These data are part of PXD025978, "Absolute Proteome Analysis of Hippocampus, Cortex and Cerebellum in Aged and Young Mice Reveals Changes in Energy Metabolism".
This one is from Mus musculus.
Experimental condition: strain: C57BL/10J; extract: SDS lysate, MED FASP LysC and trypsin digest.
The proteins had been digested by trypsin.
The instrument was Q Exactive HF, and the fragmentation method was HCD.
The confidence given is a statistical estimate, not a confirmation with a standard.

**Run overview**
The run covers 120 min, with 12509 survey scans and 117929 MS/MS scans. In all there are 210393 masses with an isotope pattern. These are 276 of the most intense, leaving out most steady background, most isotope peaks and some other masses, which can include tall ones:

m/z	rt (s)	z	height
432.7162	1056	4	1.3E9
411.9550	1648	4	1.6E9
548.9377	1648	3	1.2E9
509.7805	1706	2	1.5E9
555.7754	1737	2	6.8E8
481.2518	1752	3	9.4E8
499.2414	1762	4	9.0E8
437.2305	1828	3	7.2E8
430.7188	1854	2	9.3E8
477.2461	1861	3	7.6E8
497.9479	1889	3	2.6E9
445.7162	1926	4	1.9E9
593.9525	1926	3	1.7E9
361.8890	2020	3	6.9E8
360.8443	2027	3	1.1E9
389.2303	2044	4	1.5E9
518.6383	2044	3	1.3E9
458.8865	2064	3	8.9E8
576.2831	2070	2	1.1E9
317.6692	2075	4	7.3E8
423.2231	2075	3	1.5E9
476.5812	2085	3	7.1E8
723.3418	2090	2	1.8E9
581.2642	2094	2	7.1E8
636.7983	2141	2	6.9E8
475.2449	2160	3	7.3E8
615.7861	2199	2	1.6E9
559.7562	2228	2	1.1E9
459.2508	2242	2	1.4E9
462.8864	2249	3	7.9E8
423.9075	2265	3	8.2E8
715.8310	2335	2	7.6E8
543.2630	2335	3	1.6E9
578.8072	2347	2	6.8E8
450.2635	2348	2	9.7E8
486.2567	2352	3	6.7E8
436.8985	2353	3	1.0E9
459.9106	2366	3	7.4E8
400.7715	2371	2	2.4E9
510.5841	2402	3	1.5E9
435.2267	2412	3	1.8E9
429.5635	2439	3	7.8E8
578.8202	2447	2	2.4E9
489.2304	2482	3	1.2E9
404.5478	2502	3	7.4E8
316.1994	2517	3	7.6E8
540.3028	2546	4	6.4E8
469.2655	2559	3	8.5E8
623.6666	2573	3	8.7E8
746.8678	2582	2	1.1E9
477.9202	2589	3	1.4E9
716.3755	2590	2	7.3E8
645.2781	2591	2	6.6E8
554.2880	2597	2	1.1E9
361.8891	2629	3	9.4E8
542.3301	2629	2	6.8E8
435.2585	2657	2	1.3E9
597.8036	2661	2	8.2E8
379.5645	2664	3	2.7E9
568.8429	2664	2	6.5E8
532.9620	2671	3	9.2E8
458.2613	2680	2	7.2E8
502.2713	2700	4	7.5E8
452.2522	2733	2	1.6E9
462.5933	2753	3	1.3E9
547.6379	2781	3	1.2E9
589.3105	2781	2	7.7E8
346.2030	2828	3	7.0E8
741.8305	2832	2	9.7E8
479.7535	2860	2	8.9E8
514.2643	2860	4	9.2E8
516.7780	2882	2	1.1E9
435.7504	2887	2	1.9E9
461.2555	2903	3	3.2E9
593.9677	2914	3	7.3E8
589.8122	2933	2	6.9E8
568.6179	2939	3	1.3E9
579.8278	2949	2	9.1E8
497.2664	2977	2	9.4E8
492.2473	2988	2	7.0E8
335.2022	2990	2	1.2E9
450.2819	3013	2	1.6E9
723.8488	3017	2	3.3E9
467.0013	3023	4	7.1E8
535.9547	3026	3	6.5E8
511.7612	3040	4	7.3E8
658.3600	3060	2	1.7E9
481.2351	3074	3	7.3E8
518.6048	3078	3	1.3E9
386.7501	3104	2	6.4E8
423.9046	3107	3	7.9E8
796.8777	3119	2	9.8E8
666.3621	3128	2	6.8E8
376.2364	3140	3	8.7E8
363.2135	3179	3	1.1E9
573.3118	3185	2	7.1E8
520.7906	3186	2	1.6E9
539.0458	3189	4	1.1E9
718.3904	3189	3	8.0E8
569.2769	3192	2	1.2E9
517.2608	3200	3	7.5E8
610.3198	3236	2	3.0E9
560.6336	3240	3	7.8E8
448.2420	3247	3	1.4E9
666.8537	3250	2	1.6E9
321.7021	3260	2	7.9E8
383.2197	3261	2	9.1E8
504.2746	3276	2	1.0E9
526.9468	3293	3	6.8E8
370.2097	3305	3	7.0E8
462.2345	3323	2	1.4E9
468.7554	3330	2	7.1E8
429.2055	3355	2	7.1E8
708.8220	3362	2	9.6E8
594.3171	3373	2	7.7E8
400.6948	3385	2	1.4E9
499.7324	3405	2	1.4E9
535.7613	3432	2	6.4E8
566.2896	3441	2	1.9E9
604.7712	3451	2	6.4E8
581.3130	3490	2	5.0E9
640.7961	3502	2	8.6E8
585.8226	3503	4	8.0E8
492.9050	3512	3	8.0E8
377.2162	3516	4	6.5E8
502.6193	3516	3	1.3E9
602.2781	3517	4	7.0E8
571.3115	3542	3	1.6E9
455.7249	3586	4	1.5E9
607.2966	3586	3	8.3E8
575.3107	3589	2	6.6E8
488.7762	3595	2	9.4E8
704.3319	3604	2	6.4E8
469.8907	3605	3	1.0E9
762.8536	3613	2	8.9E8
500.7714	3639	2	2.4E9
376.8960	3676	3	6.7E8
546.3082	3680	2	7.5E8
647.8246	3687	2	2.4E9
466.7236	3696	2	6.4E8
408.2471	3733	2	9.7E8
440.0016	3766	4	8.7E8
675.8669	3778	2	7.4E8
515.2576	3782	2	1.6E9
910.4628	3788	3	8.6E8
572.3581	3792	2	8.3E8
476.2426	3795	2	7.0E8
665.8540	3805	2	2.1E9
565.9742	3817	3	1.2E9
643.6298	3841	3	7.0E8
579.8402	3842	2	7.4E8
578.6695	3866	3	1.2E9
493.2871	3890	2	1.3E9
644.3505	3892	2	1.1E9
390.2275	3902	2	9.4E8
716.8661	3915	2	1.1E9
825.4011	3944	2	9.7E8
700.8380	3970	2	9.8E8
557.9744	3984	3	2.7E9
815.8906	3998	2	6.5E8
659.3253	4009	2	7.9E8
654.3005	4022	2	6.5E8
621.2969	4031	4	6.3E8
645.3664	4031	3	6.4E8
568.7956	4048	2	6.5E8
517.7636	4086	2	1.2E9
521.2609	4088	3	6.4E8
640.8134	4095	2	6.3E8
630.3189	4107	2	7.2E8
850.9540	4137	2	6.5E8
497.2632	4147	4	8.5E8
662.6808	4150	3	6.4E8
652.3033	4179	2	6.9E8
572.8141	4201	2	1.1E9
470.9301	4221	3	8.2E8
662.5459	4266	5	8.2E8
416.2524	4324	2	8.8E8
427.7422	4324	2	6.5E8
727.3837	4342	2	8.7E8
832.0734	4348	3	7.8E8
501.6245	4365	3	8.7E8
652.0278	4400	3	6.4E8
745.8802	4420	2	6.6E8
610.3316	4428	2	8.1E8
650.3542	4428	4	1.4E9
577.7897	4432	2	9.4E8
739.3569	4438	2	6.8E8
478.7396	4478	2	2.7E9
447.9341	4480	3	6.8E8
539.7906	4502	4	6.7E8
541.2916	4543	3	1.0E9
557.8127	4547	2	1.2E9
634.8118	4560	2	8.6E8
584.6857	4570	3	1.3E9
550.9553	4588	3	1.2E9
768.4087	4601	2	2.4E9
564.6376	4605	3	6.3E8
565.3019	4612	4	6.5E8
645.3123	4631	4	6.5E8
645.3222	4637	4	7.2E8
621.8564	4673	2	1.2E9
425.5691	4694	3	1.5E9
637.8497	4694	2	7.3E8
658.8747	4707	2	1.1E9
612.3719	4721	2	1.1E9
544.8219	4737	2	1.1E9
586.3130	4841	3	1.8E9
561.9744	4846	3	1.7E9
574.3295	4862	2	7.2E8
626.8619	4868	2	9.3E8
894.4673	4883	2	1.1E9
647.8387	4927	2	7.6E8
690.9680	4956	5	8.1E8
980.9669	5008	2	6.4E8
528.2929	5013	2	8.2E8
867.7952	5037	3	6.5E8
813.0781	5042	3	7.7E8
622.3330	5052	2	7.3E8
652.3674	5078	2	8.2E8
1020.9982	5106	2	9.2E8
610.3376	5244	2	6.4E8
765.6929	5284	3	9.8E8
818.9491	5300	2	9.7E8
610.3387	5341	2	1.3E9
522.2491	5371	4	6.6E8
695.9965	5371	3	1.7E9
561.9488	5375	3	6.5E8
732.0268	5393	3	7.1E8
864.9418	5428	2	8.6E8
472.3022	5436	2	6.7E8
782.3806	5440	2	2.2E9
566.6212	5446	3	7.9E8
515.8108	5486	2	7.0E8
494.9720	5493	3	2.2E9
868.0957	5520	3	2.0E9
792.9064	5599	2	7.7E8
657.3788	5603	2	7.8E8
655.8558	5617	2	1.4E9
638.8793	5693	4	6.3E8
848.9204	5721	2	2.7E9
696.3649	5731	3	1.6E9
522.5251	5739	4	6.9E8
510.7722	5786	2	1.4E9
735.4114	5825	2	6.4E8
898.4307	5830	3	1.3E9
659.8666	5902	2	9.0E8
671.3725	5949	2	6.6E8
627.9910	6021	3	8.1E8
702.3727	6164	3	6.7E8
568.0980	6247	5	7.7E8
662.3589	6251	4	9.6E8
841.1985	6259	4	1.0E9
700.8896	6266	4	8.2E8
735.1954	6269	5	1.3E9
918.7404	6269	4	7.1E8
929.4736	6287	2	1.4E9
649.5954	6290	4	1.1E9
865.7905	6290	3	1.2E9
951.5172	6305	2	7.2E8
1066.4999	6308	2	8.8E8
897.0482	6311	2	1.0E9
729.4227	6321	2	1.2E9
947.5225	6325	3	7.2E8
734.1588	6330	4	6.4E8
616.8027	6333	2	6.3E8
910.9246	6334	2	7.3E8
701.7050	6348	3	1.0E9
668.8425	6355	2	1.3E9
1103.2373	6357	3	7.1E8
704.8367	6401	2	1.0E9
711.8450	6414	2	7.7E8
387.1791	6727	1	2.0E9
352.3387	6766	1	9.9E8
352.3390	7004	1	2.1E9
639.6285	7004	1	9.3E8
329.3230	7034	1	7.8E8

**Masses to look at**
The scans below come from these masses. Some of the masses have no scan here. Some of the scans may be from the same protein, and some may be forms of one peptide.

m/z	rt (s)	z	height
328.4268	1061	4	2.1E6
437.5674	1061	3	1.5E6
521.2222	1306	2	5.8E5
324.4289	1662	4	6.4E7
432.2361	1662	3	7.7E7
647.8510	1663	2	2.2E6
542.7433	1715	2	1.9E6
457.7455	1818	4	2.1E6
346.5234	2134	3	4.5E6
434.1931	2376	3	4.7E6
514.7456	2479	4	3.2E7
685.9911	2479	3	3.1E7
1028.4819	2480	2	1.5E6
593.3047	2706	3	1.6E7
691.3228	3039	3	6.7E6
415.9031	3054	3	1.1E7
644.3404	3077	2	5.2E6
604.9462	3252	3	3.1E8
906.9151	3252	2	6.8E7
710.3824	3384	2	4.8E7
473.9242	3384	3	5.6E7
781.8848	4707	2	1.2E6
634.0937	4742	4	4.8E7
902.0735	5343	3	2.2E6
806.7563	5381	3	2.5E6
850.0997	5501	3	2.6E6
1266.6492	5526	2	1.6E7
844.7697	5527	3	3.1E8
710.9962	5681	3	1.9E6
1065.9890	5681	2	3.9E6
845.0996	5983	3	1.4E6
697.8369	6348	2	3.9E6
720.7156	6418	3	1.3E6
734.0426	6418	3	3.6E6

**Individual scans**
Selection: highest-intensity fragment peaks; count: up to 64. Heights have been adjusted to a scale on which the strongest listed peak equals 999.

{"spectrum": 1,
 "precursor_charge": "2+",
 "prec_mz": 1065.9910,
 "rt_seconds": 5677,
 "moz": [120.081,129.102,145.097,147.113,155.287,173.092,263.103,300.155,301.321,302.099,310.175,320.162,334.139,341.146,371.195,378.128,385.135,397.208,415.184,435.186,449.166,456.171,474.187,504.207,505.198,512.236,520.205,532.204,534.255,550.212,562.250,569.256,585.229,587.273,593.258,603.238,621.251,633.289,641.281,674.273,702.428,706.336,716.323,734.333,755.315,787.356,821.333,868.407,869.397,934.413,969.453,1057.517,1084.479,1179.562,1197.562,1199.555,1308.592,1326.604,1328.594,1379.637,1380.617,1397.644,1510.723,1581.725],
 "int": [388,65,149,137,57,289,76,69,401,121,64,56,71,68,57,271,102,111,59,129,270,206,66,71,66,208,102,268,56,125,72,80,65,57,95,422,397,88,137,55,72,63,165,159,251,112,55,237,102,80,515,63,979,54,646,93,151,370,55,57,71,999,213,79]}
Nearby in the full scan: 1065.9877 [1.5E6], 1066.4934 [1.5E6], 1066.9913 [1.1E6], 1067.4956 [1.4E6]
Explained peaks: y1+ 147.113 | y2+ 310.175 | y3+ 397.208 | y4+ 512.236 | y5+ 641.281 | y6+ 755.315 | y7+ 868.407 | y8+ 969.453 | y9+ 1084.479 | y10+ 1197.562 | y11+ 1326.604 | y12+ 1397.644 | y13+ 1510.723 | b2+ 173.092 | b3+ 320.162 | b4+ 435.186 | b5+ 550.212 | b6+ 621.251 | b7+ 734.333 | b9+ 934.413 | y1-H2O+ 129.102 | y10-H2O+ 1179.562 | y11-H2O+ 1308.592 | y12-H2O+ 1379.637 | y12-NH3+ 1380.617 | b5-H2O+ 532.204 | b6-H2O+ 603.238 | b7-H2O+ 716.323 | b8-H2O+ 787.356 | a2+ 145.097 | a6+ 593.258 | a7+ 706.336 | FD internal 263.103 | DAI internal 300.155 | DDA internal 302.099 | AFD internal 334.139 | DAIA internal 371.195 | FDD internal 378.128 | DDAI internal 415.184 | AFDD internal 449.166 | F immonium 120.081
Proposed peptides: {"TAFDDAIAELDTLNEDSYK": "very high"}
From: 14-3-3 protein gamma (Ywhag, P61982)

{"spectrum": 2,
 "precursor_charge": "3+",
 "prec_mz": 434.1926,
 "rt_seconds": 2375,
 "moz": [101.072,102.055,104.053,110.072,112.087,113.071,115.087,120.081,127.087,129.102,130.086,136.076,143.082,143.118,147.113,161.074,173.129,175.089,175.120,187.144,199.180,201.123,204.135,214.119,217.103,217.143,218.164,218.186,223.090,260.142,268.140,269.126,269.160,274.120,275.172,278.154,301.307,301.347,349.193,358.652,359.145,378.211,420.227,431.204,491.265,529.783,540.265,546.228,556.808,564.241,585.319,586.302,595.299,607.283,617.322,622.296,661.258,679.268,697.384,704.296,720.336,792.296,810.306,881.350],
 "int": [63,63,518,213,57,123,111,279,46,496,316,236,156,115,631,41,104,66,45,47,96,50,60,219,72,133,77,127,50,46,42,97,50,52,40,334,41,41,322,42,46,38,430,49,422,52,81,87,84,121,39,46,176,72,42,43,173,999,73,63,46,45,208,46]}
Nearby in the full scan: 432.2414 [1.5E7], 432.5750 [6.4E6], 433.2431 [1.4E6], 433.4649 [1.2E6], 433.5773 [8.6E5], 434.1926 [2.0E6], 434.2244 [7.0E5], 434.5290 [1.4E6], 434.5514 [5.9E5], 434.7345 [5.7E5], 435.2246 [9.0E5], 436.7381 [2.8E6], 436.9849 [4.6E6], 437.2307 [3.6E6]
Explained peaks: y1+ 147.113 | y2+ 278.154 | y3+ 349.193 | y4+ 420.227 | y5+ 491.265 | b4+ 564.241 | b5+ 679.268 | b6+ 810.306 | b7+ 881.350 | y1-H2O+ 129.102 | y1-NH3+ 130.086 | y2-H2O+ 260.142 | b2-H2O+ 268.140 | b2-NH3+ 269.126 | b3-H2O+ 431.204 | b4-H2O+ 546.228 | b5-H2O+ 661.258 | b6-H2O+ 792.296 | a1+ 102.055 | AA-CO internal 115.087 | AA internal 143.082 | AAA internal 214.119 | MAA internal 274.120 | M immonium 104.053 | R-NH3 immonium 112.087 | Y immonium 136.076
Proposed peptides: {"ERYDDMAAAMK": "very high"}
From: 14-3-3 protein gamma (Ywhag, P61982) (or a close relative)

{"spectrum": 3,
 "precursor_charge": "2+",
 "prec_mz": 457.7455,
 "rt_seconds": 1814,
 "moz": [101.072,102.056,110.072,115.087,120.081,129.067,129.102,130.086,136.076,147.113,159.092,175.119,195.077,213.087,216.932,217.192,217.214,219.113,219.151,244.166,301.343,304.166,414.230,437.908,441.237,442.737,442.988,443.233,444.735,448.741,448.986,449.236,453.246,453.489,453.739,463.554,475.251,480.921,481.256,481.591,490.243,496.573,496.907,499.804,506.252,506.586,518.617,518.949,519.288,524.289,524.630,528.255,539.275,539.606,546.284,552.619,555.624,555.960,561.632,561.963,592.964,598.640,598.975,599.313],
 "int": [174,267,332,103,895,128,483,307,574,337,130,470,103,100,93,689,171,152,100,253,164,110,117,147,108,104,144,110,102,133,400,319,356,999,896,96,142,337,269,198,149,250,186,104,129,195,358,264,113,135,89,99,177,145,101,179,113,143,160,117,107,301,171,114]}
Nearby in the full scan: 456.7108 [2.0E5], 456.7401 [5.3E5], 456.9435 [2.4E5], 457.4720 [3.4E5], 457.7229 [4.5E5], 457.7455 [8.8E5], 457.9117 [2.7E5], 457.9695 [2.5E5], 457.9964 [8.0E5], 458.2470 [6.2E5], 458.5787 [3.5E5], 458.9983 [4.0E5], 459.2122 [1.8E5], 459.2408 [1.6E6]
Explained peaks: nothing assigned
Proposed peptides: no peptide assigned

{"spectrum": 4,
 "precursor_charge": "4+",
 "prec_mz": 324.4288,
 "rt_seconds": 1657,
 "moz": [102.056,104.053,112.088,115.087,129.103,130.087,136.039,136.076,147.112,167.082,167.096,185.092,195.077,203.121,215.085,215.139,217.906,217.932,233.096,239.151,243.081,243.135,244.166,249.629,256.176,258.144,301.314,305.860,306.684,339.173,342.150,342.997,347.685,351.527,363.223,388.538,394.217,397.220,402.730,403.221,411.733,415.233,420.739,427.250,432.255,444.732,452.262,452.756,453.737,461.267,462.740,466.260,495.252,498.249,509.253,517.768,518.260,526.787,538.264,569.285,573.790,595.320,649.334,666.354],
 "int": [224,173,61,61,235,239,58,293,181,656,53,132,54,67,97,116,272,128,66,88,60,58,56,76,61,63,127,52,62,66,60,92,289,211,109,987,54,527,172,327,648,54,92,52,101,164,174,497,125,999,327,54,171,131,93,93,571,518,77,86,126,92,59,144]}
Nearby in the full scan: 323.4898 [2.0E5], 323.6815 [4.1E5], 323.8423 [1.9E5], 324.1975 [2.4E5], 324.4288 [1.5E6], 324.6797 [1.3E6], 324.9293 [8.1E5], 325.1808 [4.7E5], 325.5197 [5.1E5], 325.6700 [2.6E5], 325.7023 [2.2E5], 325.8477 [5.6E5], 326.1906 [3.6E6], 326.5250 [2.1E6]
Explained peaks: y1+ 147.112 | y3+ 432.255 | y4+ 595.320 | y5+ 666.354 | y6++ 411.733 | y7++ 461.267 | y8++ 526.787 | y8+++ 351.527 | b2+ 243.135 | y1-H2O+ 129.103 | y1-NH3+ 130.087 | y2-H2O+ 258.144 | y3-NH3+ 415.233 | y5-NH3+ 649.334 | y6-H2O++ 402.730 | y6-NH3++ 403.221 | y7-H2O++ 452.262 | y7-NH3++ 452.756 | a2+ 215.139 | VR internal 256.176 | E immonium 102.056 | M immonium 104.053 | R-NH3 immonium 112.088 | Y immonium 136.076
Proposed peptides: {"IEMVRAYREK": "very high"}
From: 14-3-3 protein gamma (Ywhag, P61982)

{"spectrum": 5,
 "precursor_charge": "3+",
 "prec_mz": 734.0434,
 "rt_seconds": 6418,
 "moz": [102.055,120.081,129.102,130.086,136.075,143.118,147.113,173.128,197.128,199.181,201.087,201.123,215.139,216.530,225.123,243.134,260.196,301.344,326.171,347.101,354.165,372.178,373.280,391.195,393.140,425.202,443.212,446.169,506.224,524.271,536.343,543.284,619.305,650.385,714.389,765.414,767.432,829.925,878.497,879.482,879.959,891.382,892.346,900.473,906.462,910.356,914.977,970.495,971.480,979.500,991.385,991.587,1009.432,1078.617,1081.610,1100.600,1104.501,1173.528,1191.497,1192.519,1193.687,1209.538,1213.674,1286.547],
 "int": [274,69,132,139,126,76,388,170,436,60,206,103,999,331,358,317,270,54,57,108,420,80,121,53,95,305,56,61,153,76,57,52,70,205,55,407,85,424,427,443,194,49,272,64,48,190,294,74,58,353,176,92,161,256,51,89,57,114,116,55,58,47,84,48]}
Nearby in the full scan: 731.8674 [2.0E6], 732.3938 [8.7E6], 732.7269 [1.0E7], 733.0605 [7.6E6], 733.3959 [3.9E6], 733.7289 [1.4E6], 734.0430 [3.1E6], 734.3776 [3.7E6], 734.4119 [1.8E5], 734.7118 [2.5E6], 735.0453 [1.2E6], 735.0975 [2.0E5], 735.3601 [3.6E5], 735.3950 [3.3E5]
Explained peaks: y1+ 147.113 | y2+ 260.196 | y3+ 373.280 | y4+ 536.343 | y5+ 650.385 | y6+ 765.414 | y7+ 878.497 | y8+ 991.587 | y9+ 1078.617 | y12++ 714.389 | y14++ 829.925 | y16++ 914.977 | y17++ 979.500 | b2+ 243.134 | b3+ 372.178 | b4+ 443.212 | b8+ 910.356 | b9+ 1009.432 | b11+ 1209.538 | y1-H2O+ 129.102 | y1-NH3+ 130.086 | y16-NH3++ 906.462 | y17-H2O++ 970.495 | b2-H2O+ 225.123 | b3-H2O+ 354.165 | b4-H2O+ 425.202 | b5-H2O+ 524.271 | b8-H2O+ 892.346 | b10-H2O+ 1104.501 | b11-NH3+ 1192.519 | a1+ 102.055 | a2+ 215.139 | LS-CO internal 173.128 | EA internal 201.087 | LS internal 201.123 | NYL internal 391.195 | DNY internal 393.140 | LDNY internal 506.224 | Y immonium 136.075
Proposed peptides: {"ELEAVCQDVLSLLDNYLIK with a sodium ion in place of a proton (+21.982 Da) (unlocalised)": "high"}
From: 14-3-3 protein gamma (Ywhag, P61982)

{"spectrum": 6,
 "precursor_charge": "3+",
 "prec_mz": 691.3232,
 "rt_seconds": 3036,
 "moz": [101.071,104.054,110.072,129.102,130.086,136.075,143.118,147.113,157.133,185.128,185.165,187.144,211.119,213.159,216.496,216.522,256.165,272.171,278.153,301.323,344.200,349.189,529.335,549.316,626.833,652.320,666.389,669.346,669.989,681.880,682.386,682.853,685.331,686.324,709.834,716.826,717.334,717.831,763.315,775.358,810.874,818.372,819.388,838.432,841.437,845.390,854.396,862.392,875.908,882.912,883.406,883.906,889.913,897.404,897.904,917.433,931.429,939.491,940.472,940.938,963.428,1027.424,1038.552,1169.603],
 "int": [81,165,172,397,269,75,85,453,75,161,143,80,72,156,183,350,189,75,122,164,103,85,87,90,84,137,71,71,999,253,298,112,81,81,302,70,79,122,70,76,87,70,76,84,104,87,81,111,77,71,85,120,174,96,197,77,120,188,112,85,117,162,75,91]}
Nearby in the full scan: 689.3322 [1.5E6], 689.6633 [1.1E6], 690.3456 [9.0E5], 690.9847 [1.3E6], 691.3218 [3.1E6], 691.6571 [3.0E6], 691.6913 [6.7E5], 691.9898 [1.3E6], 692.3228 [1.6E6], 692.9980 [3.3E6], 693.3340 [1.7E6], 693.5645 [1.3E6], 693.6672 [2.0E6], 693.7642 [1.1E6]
Explained peaks: nothing assigned
Proposed peptides: no reliable match

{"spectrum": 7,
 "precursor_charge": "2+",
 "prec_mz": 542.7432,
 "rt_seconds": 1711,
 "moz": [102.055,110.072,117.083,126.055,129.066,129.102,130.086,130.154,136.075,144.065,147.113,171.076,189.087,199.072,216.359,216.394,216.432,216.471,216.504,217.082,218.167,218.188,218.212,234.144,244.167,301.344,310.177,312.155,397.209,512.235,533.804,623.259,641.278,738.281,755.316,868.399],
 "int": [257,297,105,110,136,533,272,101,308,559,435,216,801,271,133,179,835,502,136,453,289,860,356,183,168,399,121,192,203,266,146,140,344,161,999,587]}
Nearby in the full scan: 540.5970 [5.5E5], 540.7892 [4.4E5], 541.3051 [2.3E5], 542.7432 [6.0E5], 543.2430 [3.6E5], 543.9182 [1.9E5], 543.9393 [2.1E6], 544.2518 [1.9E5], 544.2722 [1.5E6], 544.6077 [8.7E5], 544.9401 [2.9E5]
Relative to scan 1, this peptide measures about 1046.50 Da lighter. Shared peaks include scan 1's y1+, y2+, y3+, y4+, y5+, y6+ and y7+.
Explained peaks: y1+ 147.113 | y2+ 310.177 | y3+ 397.209 | y4+ 512.235 | y5+ 641.278 | y6+ 755.316 | y7+ 868.399 | b2+ 217.082 | y1-H2O+ 129.102 | y1-NH3+ 130.086 | b2-H2O+ 199.072 | b3-H2O+ 312.155 | a2+ 189.087 | E immonium 102.055 | Y immonium 136.075
Proposed peptides: {"DTLNEDSYK": "very high"}
From: 14-3-3 protein gamma (Ywhag, P61982) (or a close relative)

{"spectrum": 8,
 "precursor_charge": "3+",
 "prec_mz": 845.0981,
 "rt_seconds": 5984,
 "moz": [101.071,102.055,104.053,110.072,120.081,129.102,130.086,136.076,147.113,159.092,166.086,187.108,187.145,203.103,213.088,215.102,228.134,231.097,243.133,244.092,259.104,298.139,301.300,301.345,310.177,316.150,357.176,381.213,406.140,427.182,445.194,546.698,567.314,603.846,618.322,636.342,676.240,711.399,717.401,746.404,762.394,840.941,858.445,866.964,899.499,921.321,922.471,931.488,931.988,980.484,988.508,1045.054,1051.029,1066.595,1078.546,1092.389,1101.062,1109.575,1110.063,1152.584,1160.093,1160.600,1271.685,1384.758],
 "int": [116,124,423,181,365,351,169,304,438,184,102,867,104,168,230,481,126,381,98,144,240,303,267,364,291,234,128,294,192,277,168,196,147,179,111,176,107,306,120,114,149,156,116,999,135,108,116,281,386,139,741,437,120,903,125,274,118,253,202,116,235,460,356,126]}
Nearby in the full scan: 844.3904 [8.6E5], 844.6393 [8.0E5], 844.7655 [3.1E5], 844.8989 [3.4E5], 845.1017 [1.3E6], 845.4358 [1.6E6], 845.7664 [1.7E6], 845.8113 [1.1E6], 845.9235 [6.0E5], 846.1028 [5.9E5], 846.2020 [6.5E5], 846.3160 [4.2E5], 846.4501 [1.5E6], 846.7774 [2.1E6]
Explained peaks: y1+ 147.113 | y2+ 310.177 | y3+ 381.213 | y5+ 567.314 | y15++ 866.964 | y16++ 931.488 | y17++ 988.508 | y18++ 1045.054 | y19++ 1109.575 | y20++ 1160.093 | b2+ 215.102 | b3+ 316.150 | b4+ 445.194 | y1-H2O+ 129.102 | y1-NH3+ 130.086 | y15-NH3++ 858.445 | y19-NH3++ 1101.062 | b3-H2O+ 298.139 | b4-H2O+ 427.182 | a2+ 187.108 | TE-CO internal 203.103 | TE-H2O internal 213.088 | LN internal 228.134 | TE internal 231.097 | EL internal 243.133 | NE internal 244.092 | ELN internal 357.176 | E immonium 102.055 | Y immonium 136.076 | y16++ isotope 931.988 | y20++ isotope 1160.600
Proposed peptides: {"N[Deamidated]VTELNEPLSNEERNLLSVAYK": "high"}
From: 14-3-3 protein gamma (Ywhag, P61982)

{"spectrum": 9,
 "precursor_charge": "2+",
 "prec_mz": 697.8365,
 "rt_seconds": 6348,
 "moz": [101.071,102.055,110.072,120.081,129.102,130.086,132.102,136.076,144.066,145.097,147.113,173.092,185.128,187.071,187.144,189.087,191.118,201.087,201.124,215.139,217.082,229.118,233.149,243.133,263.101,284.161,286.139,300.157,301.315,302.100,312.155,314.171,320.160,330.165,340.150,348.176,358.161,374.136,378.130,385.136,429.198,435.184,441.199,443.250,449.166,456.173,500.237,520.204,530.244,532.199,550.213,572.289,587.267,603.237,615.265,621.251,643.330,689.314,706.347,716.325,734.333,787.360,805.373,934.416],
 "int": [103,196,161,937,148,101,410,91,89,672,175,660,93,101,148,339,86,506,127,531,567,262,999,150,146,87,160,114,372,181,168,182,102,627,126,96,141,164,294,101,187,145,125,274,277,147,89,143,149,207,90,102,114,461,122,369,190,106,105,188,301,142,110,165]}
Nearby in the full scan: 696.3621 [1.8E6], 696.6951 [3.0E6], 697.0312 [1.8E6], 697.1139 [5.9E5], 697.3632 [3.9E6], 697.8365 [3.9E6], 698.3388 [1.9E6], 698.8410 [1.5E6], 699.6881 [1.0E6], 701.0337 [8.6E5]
Relative to scan 1, this peptide measures about 736.31 Da lighter. Shared peaks include scan 1's b2+, b3+, b4+, b5+, b6+, b7+ and b9+. Moved by the same mass: that scan's y7+ to 132.102 (y1+ here), y8+ to 233.149 (y2+ here), y9+ to 348.176 (y3+ here).
Explained peaks: y1+ 132.102 | y2+ 233.149 | y3+ 348.176 | b2+ 173.092 | b3+ 320.160 | b4+ 435.184 | b5+ 550.213 | b6+ 621.251 | b7+ 734.333 | b8+ 805.373 | b9+ 934.416 | y2-H2O+ 215.139 | y3-H2O+ 330.165 | y4-H2O+ 443.250 | y5-H2O+ 572.289 | y6-H2O+ 643.330 | b5-H2O+ 532.199 | b6-H2O+ 603.237 | b7-H2O+ 716.325 | b8-H2O+ 787.360 | a2+ 145.097 | AI internal 185.128 | DA internal 187.071 | DT-CO internal 189.087 | AE internal 201.087 | LD-CO internal 201.124 | DT internal 217.082 | LD internal 229.118 | EL internal 243.133 | FD internal 263.101 | DAI internal 300.157 | DDA internal 302.100 | IAE internal 314.171 | ELD-H2O internal 340.150 | ELD internal 358.161 | FDD internal 378.130 | AELD internal 429.198 | AFDD internal 449.166 | E immonium 102.055 | F immonium 120.081
Proposed peptides: {"TAFDDAIAELDTL": "very high"}
From: 14-3-3 protein gamma (Ywhag, P61982)

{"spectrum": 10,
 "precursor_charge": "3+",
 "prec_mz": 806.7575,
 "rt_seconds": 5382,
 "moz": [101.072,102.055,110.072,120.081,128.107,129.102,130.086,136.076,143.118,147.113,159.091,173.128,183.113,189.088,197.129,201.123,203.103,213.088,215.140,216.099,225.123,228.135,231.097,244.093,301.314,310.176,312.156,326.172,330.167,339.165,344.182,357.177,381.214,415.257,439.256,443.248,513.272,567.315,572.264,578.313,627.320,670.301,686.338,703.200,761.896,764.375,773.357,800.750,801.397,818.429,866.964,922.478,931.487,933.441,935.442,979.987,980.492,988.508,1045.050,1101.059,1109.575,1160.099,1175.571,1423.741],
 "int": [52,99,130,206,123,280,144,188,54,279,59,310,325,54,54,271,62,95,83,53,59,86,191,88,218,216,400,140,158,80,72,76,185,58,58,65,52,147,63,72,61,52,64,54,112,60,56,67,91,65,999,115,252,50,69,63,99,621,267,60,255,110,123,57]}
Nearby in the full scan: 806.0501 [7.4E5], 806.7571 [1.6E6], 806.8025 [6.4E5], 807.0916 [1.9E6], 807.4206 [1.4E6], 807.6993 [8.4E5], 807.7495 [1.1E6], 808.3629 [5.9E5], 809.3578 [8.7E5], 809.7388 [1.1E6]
Relative to scan 8, this peptide measures about 115.02 Da lighter. Recurring here: scan 8's y3+, y5+, y15++, y16++, y17++, y18++, y19++ and y20++. Shifted by that mass: scan 8's b3+ to 201.123 (b2+ here), b4+ to 330.167 (b3+ here).
Explained peaks: y1+ 147.113 | y2+ 310.176 | y3+ 381.214 | y5+ 567.315 | y13++ 761.896 | y14++ 818.429 | y15++ 866.964 | y16++ 931.487 | y17++ 988.508 | y18++ 1045.050 | y19++ 1109.575 | y20++ 1160.099 | b2+ 201.123 | b3+ 330.167 | b4+ 443.248 | b6+ 686.338 | y1-H2O+ 129.102 | y1-NH3+ 130.086 | y16-H2O++ 922.478 | y17-NH3++ 979.987 | y19-NH3++ 1101.059 | b2-H2O+ 183.113 | b3-H2O+ 312.156 | a2+ 173.128 | a4+ 415.257 | parent-H2O+++ 800.750 | TE-CO internal 203.103 | TE-H2O internal 213.088 | NE-CO internal 216.099 | LN internal 228.135 | TE internal 231.097 | NE internal 244.093 | TEL-H2O internal 326.172 | ELN-H2O internal 339.165 | TEL internal 344.182 | ELN internal 357.177 | PLSNEE internal 670.301 | E immonium 102.055 | Y immonium 136.076 | y17-NH3++ isotope 980.492
Proposed peptides: {"VTELNEPLSNEERNLLSVAYK": "very high"}
From: 14-3-3 protein gamma (Ywhag, P61982)

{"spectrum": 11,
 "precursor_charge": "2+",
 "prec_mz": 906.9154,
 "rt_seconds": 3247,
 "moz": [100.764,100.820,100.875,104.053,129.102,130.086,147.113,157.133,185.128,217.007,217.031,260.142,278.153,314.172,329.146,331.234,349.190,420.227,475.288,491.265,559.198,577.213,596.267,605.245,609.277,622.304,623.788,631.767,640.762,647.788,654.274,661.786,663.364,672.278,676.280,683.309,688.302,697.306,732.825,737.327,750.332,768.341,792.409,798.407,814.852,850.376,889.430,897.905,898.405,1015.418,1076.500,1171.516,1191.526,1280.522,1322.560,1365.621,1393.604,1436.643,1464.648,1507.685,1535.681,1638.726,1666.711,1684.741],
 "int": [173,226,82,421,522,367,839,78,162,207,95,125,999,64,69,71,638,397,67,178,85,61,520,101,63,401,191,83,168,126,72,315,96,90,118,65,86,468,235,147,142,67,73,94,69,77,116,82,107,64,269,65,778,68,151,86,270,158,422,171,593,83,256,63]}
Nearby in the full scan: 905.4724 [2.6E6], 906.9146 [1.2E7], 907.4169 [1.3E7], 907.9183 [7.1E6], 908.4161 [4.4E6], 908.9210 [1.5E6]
Against scan 2, this peptide measures about 512.26 Da heavier. Shared peaks include scan 2's y1+, y2+, y3+, y4+ and y5+. Moved by the same mass: scan 2's b4+ to 1076.500 (b9+ here), b5+ to 1191.526 (b10+ here), b6+ to 1322.560 (b11+ here), b7+ to 1393.604 (b12+ here).
Explained peaks: y1+ 147.113 | y2+ 278.153 | y3+ 349.190 | y4+ 420.227 | y5+ 491.265 | y6+ 622.304 | y7+ 737.327 | y9+ 1015.418 | y10+ 1171.516 | y13++ 750.332 | y14++ 814.852 | y15++ 850.376 | b2+ 185.128 | b3+ 314.172 | b7+ 798.407 | b9+ 1076.500 | b10+ 1191.526 | b10++ 596.267 | b11+ 1322.560 | b11++ 661.786 | b12+ 1393.604 | b12++ 697.306 | b13+ 1464.648 | b13++ 732.825 | b14+ 1535.681 | b14++ 768.341 | b15+ 1666.711 | y1-H2O+ 129.102 | y1-NH3+ 130.086 | y2-H2O+ 260.142 | b12-H2O++ 688.302 | a2+ 157.133 | a13+ 1436.643 | a14+ 1507.685 | a15+ 1638.726 | parent-H2O++ 897.905 | parent-NH3++ 898.405 | AEQ internal 329.146 | M immonium 104.053
Proposed peptides: {"LAEQAERYDDMAAAMK": "very high"}
From: 14-3-3 protein gamma (Ywhag, P61982) (or a close relative)

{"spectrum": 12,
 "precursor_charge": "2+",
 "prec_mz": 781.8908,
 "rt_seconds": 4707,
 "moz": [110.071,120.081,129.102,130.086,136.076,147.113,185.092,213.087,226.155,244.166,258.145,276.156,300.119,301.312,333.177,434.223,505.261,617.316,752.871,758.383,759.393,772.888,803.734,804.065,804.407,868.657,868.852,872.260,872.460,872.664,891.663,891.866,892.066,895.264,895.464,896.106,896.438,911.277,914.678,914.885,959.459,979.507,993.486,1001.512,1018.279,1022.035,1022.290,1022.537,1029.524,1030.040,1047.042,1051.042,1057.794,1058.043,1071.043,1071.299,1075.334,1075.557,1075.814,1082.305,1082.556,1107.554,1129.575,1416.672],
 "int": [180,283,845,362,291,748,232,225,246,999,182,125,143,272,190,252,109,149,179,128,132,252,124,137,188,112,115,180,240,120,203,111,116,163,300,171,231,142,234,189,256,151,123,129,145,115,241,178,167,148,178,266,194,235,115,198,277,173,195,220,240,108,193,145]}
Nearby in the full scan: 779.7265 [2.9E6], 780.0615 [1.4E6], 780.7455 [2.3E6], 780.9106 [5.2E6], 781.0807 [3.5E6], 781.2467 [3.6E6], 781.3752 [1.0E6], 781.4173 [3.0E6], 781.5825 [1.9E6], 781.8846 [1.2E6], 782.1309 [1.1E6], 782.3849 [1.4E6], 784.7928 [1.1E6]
Explained peaks: y1+ 147.113 | y2+ 276.156 | y3+ 333.177 | y4+ 434.223 | y5+ 505.261 | y8+ 804.407 | b5+ 759.393 | b7+ 959.459 | b9+ 1129.575 | b12+ 1416.672 | y1-H2O+ 129.102 | y1-NH3+ 130.086 | y2-H2O+ 258.145 | parent-H2O++ 772.888 | Y immonium 136.076
Proposed peptides: {"YYRYLAEVATGEK": "high"}
From: 14-3-3 protein gamma (Ywhag, P61982)

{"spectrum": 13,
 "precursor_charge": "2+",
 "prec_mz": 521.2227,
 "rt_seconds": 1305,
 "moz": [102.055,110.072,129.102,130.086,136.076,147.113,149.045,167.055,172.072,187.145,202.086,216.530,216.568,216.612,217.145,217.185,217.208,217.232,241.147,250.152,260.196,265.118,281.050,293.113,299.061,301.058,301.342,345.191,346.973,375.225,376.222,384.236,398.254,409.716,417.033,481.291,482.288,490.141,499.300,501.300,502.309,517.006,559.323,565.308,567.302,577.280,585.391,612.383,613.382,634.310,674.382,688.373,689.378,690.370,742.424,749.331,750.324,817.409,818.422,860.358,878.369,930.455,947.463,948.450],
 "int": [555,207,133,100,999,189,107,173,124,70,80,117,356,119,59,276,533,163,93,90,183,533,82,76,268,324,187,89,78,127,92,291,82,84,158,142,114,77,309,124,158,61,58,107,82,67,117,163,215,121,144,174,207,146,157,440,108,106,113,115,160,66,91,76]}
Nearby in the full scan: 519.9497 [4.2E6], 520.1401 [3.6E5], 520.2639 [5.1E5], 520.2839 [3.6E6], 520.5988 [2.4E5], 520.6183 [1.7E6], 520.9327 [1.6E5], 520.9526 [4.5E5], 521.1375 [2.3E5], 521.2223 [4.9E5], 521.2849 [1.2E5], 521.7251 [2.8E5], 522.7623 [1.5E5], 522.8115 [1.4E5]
Explained peaks: nothing assigned
Proposed peptides: none found
Several fragments fit a peptide of similar m/z: RQITIEEGEQRAK (3+, m/z 519.95): y1+ 147.113 | b3+ 398.254 | b4+ 499.300 | y4+ 502.309 | b5+ 612.383 | y6+ 688.373

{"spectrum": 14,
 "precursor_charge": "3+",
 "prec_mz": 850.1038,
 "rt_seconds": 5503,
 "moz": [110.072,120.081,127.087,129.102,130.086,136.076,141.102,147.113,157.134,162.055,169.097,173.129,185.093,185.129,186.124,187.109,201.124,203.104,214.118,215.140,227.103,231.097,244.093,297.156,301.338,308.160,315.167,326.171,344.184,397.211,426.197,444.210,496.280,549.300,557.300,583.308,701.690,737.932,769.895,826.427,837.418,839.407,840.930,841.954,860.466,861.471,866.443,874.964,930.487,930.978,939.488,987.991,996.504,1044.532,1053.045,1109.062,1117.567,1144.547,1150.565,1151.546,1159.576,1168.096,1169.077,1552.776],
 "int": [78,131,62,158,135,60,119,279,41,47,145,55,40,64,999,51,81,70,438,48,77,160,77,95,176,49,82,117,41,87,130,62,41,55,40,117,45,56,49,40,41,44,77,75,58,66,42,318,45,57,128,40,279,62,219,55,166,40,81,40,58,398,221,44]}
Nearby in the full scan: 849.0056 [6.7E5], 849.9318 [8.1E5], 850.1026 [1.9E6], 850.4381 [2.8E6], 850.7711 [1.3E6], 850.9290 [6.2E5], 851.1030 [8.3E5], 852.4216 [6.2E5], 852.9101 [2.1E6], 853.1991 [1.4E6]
Explained peaks: nothing assigned
Proposed peptides: none found

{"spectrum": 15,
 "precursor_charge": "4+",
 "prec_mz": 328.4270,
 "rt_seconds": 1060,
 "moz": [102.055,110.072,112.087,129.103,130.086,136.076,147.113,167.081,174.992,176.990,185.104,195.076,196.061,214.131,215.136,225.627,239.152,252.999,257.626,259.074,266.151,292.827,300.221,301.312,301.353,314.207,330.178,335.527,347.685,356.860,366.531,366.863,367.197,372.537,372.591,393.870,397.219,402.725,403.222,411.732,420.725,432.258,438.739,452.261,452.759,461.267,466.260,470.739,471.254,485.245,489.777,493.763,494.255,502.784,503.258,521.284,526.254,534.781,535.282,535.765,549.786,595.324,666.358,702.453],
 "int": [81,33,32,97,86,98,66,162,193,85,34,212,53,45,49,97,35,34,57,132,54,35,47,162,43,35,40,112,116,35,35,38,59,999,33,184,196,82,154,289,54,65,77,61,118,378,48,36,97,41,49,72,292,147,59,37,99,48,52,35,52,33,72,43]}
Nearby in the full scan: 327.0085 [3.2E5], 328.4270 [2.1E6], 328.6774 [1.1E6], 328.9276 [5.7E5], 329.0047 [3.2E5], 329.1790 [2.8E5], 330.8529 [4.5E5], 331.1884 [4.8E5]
Relative to scan 4, this peptide measures about 15.99 Da heavier. Shared peaks include scan 4's y1+, y3+, y4+, y5+, y6++ and y7++. Moved by the same mass, divided by the ion's charge: that scan's y8++ to 534.781, y8+++ to 356.860.
Explained peaks: y1+ 147.113 | y3+ 432.258 | y4+ 595.324 | y5+ 666.358 | y6++ 411.732 | y7++ 461.267 | y8++ 534.781 | y8+++ 356.860 | y1-H2O+ 129.103 | y1-NH3+ 130.086 | y6-H2O++ 402.725 | y6-NH3++ 403.222 | y7-H2O++ 452.261 | y7-NH3++ 452.759 | y8-CH4SO++ 502.784 | a2+ 215.136 | E immonium 102.055 | R-NH3 immonium 112.087 | Y immonium 136.076 | y8++ isotope 535.282
Proposed peptides: {"IEM[Oxidation]VRAYREK": "very high"}
From: 14-3-3 protein gamma (Ywhag, P61982)

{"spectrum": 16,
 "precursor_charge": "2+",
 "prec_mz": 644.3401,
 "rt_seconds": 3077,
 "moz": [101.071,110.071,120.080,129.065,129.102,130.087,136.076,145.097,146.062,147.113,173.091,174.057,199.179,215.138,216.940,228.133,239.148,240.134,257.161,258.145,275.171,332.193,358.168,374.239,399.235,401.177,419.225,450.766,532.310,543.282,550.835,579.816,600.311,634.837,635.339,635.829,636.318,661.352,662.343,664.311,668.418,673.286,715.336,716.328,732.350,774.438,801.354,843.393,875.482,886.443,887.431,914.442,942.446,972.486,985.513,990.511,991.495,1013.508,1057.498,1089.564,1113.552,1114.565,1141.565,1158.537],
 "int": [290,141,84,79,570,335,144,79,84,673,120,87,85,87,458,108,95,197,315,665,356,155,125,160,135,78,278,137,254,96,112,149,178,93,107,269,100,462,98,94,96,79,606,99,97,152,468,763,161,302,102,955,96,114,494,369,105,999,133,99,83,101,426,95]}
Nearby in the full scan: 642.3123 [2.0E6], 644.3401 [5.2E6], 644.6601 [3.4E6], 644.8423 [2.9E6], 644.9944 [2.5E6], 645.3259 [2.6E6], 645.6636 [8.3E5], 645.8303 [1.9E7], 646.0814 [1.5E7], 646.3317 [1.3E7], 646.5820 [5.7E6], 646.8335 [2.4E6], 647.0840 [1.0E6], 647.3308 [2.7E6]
Explained peaks: y1+ 147.113 | y2+ 275.171 | y3+ 374.239 | y7++ 450.766 | b1+ 174.057 | b6+ 801.354 | b6++ 401.177 | b7+ 914.442 | b8+ 1013.508 | b9+ 1141.565 | y1-H2O+ 129.102 | y1-NH3+ 130.087 | y2-H2O+ 257.161 | y2-NH3+ 258.145 | a1+ 146.062 | a7+ 886.443 | a8+ 985.513 | parent-H2O++ 635.339 | parent-NH3++ 635.829 | Q immonium 101.071
Proposed peptides: {"[Acetyl]-MVDREQLVQK": "very high"}
From: 14-3-3 protein gamma (Ywhag, P61982)
Apparently also in the isolation window: RIEGSGDQVDTLELSGGAK (3+, m/z 644.66): y4+ 332.193 | b3+ 399.235 | y5+ 419.225 | y6+ 532.310 | b6+ 600.311 | y7+ 661.352 | b7+ 715.336 | y8+ 774.438 | b8+ 843.393 | y9+ 875.482 | y10+ 990.511 | b11+ 1158.537

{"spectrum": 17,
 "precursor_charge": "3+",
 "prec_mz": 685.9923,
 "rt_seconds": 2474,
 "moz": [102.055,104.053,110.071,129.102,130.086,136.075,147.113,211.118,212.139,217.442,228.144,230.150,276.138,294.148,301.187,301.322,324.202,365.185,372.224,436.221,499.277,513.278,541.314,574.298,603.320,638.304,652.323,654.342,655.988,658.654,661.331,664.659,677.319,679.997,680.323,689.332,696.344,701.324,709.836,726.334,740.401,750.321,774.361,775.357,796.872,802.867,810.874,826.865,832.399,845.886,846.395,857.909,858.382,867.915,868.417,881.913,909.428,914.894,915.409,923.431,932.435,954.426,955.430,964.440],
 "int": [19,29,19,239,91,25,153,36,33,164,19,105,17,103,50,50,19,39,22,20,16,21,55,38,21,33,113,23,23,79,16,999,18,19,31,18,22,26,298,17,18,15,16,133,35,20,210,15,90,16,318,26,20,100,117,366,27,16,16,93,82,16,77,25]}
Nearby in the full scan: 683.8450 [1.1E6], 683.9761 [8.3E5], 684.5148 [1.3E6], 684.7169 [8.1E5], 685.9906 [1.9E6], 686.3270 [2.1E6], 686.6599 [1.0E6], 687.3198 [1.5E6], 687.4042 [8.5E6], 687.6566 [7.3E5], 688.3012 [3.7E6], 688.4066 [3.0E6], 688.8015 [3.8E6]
Explained peaks: y1+ 147.113 | y2+ 294.148 | y3+ 365.185 | y4+ 436.221 | y6+ 638.304 | b2+ 228.144 | b5+ 541.314 | b7+ 740.401 | b9++ 513.278 | b11++ 652.323 | b12++ 709.836 | b13++ 775.357 | b14++ 810.874 | b15++ 846.395 | b16++ 881.913 | b17++ 955.430 | y1-H2O+ 129.102 | y1-NH3+ 130.086 | y2-CH4SO+ 230.150 | y2-H2O+ 276.138 | y3-CH4SO+ 301.187 | y4-CH4SO+ 372.224 | y6-CH4SO+ 574.298 | y7-CH4SO+ 689.332 | b2-NH3+ 211.118 | b3-NH3+ 324.202 | b12-NH3++ 701.324 | parent-CH4SO+++ 664.659 | parent-NH3+++ 680.323 | E immonium 102.055 | M immonium 104.053 | Y immonium 136.075
Proposed peptides: {"ARLAEQAERYDDMAAAM[Oxidation]K": "very high"}
From: 14-3-3 protein gamma (Ywhag, P61982)

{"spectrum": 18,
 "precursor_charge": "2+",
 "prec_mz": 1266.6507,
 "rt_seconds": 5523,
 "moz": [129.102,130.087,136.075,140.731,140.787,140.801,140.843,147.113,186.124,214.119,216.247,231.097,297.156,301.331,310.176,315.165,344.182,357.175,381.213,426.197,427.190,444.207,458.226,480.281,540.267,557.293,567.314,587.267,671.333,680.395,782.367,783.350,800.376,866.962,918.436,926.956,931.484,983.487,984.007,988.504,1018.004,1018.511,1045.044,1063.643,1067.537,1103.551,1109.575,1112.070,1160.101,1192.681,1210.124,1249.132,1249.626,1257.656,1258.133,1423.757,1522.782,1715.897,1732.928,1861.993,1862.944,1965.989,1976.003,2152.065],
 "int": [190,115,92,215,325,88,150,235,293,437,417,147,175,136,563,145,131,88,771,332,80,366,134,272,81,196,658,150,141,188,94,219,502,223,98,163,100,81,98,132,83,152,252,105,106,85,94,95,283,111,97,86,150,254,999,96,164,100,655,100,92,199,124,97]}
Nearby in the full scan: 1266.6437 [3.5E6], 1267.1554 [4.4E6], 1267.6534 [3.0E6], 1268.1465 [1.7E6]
Compared with scan 8, this peptide measures about 0.99 Da lighter. The peaks in common include scan 8's y3+, y5+, y15++, y16++, y17++, y18++, y19++ and y20++. Shifted by that mass: that scan's b2+ to 214.119, b3+ to 315.165, b4+ to 444.207.
Explained peaks: y1+ 147.113 | y2+ 310.176 | y3+ 381.213 | y4+ 480.281 | y5+ 567.314 | y6+ 680.395 | y9+ 1063.643 | y10+ 1192.681 | y13+ 1522.782 | y15+ 1732.928 | y15++ 866.962 | y16+ 1861.993 | y16++ 931.484 | y17+ 1976.003 | y17++ 988.504 | y18++ 1045.044 | y19++ 1109.575 | y20++ 1160.101 | b2+ 214.119 | b3+ 315.165 | b4+ 444.207 | b5+ 557.293 | b6+ 671.333 | b7+ 800.376 | b16++ 926.956 | b17+ 1965.989 | b17++ 983.487 | b19+ 2152.065 | b20++ 1112.070 | y1-H2O+ 129.102 | y1-NH3+ 130.087 | y15-NH3+ 1715.897 | b3-H2O+ 297.156 | b4-H2O+ 426.197 | b4-NH3+ 427.190 | b5-NH3+ 540.267 | b7-H2O+ 782.367 | b7-NH3+ 783.350 | b16-NH3++ 918.436 | b18-H2O++ 1018.004 | b18-NH3++ 1018.511 | b19-H2O++ 1067.537 | b20-NH3++ 1103.551 | a2+ 186.124 | parent-H2O++ 1257.656 | parent-NH3++ 1258.133 | TE internal 231.097 | TEL internal 344.182 | ELN internal 357.175 | TELN internal 458.226 | Y immonium 136.075
Proposed peptides: {"NVTELNEPLSNEERNLLSVAYK": "very high"}
From: 14-3-3 protein gamma (Ywhag, P61982)

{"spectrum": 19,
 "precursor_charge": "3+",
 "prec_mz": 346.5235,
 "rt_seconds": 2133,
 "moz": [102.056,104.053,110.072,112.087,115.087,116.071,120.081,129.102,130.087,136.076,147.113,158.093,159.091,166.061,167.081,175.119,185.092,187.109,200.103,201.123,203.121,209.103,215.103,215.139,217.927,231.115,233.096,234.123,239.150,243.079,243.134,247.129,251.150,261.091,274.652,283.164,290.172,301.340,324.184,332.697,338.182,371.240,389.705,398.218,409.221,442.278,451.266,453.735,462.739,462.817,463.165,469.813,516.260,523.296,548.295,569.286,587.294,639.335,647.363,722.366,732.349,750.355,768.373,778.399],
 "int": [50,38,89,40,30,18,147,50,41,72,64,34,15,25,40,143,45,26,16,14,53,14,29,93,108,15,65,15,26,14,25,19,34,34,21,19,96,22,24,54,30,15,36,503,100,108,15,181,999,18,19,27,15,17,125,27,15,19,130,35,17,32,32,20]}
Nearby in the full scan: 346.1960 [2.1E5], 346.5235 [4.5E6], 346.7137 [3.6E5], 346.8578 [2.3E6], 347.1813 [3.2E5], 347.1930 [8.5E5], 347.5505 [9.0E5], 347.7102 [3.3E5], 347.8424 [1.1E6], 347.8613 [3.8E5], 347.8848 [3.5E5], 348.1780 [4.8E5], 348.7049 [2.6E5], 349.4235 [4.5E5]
Against scan 4, the neutral mass is about 257.14 Da lighter. The peaks in common include that scan's b2+. Shifted by that mass, divided by the ion's charge: that scan's y3+ to 175.119 (y1+ here), y4+ to 338.182 (y2+ here), y5+ to 409.221 (y3+ here), y6++ to 283.164 (y4++ here), y7++ to 332.697 (y5++ here).
Explained peaks: y1+ 175.119 | y2+ 338.182 | y3+ 409.221 | y4++ 283.164 | y5++ 332.697 | y6++ 398.218 | y7++ 462.739 | b2+ 243.134 | y1-NH3+ 158.093 | y4-NH3+ 548.295 | y4-NH3++ 274.652 | y5-NH3+ 647.363 | y5-NH3++ 324.184 | y6-NH3+ 778.399 | y6-NH3++ 389.705 | y7-H2O++ 453.735 | a2+ 215.139 | MV-CO internal 203.121 | MV internal 231.115 | EM-CO internal 233.096 | EM-H2O internal 243.079 | EM internal 261.091 | EMVR internal 516.260 | E immonium 102.056 | M immonium 104.053 | R-NH3 immonium 112.087 | Y immonium 136.076
Proposed peptides: {"IEMVRAYR": "very high"}
From: 14-3-3 protein gamma (Ywhag, P61982)

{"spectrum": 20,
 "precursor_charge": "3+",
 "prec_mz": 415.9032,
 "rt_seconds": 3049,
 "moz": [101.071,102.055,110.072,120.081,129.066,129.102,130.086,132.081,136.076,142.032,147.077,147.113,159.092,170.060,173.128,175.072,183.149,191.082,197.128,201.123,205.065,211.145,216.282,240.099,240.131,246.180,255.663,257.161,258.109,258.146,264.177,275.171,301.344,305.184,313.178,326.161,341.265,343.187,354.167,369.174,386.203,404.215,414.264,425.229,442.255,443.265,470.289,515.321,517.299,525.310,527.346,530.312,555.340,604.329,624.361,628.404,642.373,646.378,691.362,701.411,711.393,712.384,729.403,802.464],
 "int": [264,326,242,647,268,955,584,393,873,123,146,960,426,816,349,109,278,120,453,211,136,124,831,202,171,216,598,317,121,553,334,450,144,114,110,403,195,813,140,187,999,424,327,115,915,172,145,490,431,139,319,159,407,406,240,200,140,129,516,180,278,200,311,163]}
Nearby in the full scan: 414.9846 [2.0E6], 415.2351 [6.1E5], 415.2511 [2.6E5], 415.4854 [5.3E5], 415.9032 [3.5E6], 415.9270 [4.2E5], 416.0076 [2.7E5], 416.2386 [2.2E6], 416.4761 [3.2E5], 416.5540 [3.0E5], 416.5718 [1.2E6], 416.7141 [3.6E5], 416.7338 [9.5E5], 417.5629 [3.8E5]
Explained peaks: y1+ 147.113 | y2+ 275.171 | y3+ 404.215 | y4+ 517.299 | y5+ 604.329 | y6+ 691.362 | y9++ 530.312 | b2+ 343.187 | b3+ 442.255 | b4+ 555.340 | b5+ 642.373 | b6+ 729.403 | y1-H2O+ 129.102 | y1-NH3+ 130.086 | y2-H2O+ 257.161 | y2-NH3+ 258.146 | y3-H2O+ 386.203 | b2-NH3+ 326.161 | b3-NH3+ 425.229 | b5-H2O+ 624.361 | b5-NH3++ 313.178 | b6-H2O+ 711.393 | b6-NH3+ 712.384 | a3+ 414.264 | a4+ 527.346 | a6+ 701.411 | SS-CO internal 147.077 | IS-CO internal 173.128 | SS internal 175.072 | IS internal 201.123 | EQ-H2O internal 240.099 | EQ internal 258.109 | Q immonium 101.071 | E immonium 102.055 | W immonium 159.092
Proposed peptides: {"WRVISSIEQK": "high", "WRVLSSIEQK": "very low"}
Mass alone cannot separate the I and L versions.
From: 14-3-3 protein gamma (Ywhag, P61982) (or a close relative)

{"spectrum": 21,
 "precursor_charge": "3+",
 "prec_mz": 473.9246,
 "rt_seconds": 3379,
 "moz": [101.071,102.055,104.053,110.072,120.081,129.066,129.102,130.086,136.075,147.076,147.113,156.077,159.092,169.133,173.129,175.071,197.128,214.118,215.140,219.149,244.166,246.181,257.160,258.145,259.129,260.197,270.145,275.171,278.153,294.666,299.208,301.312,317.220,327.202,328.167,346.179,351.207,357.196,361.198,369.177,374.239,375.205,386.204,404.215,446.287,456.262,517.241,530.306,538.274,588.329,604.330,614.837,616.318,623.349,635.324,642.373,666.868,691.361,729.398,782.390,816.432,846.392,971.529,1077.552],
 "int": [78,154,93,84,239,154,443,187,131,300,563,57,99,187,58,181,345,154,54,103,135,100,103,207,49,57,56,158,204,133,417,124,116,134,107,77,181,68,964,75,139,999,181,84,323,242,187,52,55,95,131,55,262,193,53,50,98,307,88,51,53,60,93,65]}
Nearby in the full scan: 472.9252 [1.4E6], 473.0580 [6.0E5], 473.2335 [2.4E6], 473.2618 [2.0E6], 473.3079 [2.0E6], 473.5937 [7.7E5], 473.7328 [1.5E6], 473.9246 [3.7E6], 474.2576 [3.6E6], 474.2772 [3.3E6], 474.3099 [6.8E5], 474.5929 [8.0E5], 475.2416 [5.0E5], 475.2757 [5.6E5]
Compared with scan 20, the neutral mass is about 174.06 Da heavier. Recurring here: that scan's y1+, y2+, y3+, y5+, y6+ and y9++. Shifted by that mass: scan 20's b3+ to 616.318 (b5+ here), b4+ to 729.398 (b6+ here), b5+ to 816.432 (b7+ here).
Explained peaks: y1+ 147.113 | y2+ 275.171 | y3+ 404.215 | y5+ 604.330 | y6+ 691.361 | y6++ 346.179 | y9++ 530.306 | y10++ 623.349 | y11++ 666.868 | b2+ 175.071 | b4++ 259.129 | b5+ 616.318 | b6+ 729.398 | b7+ 816.432 | y1-H2O+ 129.102 | y1-NH3+ 130.086 | y2-H2O+ 257.160 | y2-NH3+ 258.145 | y3-H2O+ 386.204 | y10-NH3++ 614.837 | a2+ 147.076 | Q immonium 101.071 | E immonium 102.055 | W immonium 159.092
Proposed peptides: {"SSWRVISSIEQK": "very high"}
From: 14-3-3 protein gamma (Ywhag, P61982) (or a close relative)

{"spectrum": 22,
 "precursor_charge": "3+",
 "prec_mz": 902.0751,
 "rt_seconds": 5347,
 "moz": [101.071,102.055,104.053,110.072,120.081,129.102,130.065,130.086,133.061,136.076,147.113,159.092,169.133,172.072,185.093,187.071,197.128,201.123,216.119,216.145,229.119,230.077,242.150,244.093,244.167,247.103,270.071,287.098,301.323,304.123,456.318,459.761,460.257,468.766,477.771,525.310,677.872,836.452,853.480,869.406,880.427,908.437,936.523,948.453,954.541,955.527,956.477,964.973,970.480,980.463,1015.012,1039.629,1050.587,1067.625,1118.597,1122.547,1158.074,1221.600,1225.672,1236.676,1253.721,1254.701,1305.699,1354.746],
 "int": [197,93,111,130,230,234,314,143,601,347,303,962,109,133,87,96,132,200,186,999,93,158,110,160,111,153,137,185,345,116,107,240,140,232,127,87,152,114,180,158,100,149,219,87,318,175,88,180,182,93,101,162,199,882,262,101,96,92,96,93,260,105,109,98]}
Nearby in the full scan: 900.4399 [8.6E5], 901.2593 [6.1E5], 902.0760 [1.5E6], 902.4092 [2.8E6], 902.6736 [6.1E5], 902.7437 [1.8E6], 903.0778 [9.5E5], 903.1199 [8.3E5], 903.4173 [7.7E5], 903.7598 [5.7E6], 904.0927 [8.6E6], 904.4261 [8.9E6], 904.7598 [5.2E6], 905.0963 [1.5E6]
Explained peaks: y1+ 133.061 | y2+ 247.103 | y3+ 304.123 | b2+ 242.150 | b7+ 853.480 | b8+ 954.541 | b8++ 477.771 | b9+ 1067.625 | b10+ 1253.721 | b11+ 1354.746 | b11++ 677.872 | y2-NH3+ 230.077 | y3-NH3+ 287.098 | b7-NH3+ 836.452 | b8-H2O+ 936.523 | b8-H2O++ 468.766 | b9-NH3+ 1050.587 | b9-H2O++ 525.310 | b10-NH3+ 1236.676 | a1+ 101.071 | a9+ 1039.629 | GN internal 172.072 | GE internal 187.071 | DQ internal 244.093 | E immonium 102.055 | W immonium 159.092
Proposed peptides: {"QLLRDNLTLWTSDQQDDDGGEGNN": "high"}
From: 14-3-3 protein gamma (Ywhag, P61982)

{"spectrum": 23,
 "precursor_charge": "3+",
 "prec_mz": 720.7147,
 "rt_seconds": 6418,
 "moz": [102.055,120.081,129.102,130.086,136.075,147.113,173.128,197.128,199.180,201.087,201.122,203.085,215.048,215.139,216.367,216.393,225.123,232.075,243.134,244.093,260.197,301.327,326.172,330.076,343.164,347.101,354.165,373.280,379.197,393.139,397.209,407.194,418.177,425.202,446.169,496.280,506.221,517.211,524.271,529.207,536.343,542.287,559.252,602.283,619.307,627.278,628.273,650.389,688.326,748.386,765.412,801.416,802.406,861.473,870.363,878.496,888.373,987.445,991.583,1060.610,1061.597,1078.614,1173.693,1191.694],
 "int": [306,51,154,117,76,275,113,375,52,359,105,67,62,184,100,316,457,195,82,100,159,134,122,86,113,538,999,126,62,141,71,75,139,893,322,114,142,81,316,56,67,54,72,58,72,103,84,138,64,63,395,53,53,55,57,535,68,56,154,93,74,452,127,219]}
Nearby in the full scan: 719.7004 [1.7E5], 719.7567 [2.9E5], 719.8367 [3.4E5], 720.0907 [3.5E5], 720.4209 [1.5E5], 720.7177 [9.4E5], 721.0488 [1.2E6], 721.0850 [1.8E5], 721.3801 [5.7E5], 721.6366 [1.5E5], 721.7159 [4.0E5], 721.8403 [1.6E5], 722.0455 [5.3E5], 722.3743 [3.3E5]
Explained peaks: nothing assigned
Proposed peptides: not identified

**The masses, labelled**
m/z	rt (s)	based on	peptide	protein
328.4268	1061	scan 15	IEM[Oxidation]VRAYREK	Ywhag
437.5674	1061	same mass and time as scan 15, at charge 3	IEM[Oxidation]VRAYREK	Ywhag
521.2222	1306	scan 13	unassigned	-
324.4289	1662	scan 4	IEMVRAYREK	Ywhag
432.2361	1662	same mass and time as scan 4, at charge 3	IEMVRAYREK	Ywhag
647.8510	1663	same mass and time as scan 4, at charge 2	IEMVRAYREK	Ywhag
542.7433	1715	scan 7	DTLNEDSYK	Ywhag (or a close relative)
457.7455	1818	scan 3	unassigned	-
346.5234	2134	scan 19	IEMVRAYR	Ywhag
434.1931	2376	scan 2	ERYDDMAAAMK	Ywhag (or a close relative)
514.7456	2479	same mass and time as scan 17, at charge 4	ARLAEQAERYDDMAAAM[Oxidation]K	Ywhag
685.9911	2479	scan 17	ARLAEQAERYDDMAAAM[Oxidation]K	Ywhag
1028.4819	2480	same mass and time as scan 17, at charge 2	ARLAEQAERYDDMAAAM[Oxidation]K	Ywhag
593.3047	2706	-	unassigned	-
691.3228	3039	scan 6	unassigned	-
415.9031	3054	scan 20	WRVISSIEQK	Ywhag (or a close relative)
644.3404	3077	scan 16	[Acetyl]-MVDREQLVQK	Ywhag
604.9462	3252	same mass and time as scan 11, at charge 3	LAEQAERYDDMAAAMK	Ywhag (or a close relative)
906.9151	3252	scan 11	LAEQAERYDDMAAAMK	Ywhag (or a close relative)
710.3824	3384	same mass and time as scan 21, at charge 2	SSWRVISSIEQK	Ywhag (or a close relative)
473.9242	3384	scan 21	SSWRVISSIEQK	Ywhag (or a close relative)
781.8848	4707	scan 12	YYRYLAEVATGEK	Ywhag
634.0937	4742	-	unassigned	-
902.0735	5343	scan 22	QLLRDNLTLWTSDQQDDDGGEGNN	Ywhag
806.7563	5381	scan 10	VTELNEPLSNEERNLLSVAYK	Ywhag
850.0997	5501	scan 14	unassigned	-
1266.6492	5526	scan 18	NVTELNEPLSNEERNLLSVAYK	Ywhag
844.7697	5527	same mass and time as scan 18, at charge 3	NVTELNEPLSNEERNLLSVAYK	Ywhag
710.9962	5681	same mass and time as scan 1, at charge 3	TAFDDAIAELDTLNEDSYK	Ywhag
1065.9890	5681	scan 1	TAFDDAIAELDTLNEDSYK	Ywhag
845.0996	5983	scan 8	N[Deamidated]VTELNEPLSNEERNLLSVAYK	Ywhag
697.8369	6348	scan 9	TAFDDAIAELDTL	Ywhag
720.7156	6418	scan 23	unassigned	-
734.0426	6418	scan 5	ELEAVCQDVLSLLDNYLIK with a sodium ion in place of a proton (+21.982 Da); the site is not settled	Ywhag

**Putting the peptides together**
- Scans 1, 2, 4, 5, 7, 8, 9, 10, 11, 12, 15, 16, 17, 18, 19, 20, 21 and 22: 16 peptides of 14-3-3 protein gamma (Ywhag, P61982). These scans cover residues 1-50, 58-69, 79-88, 92-110, 130-142, 199-217 and 224-247 of its 247 residues. 5 of the peptides could also come from a close relative.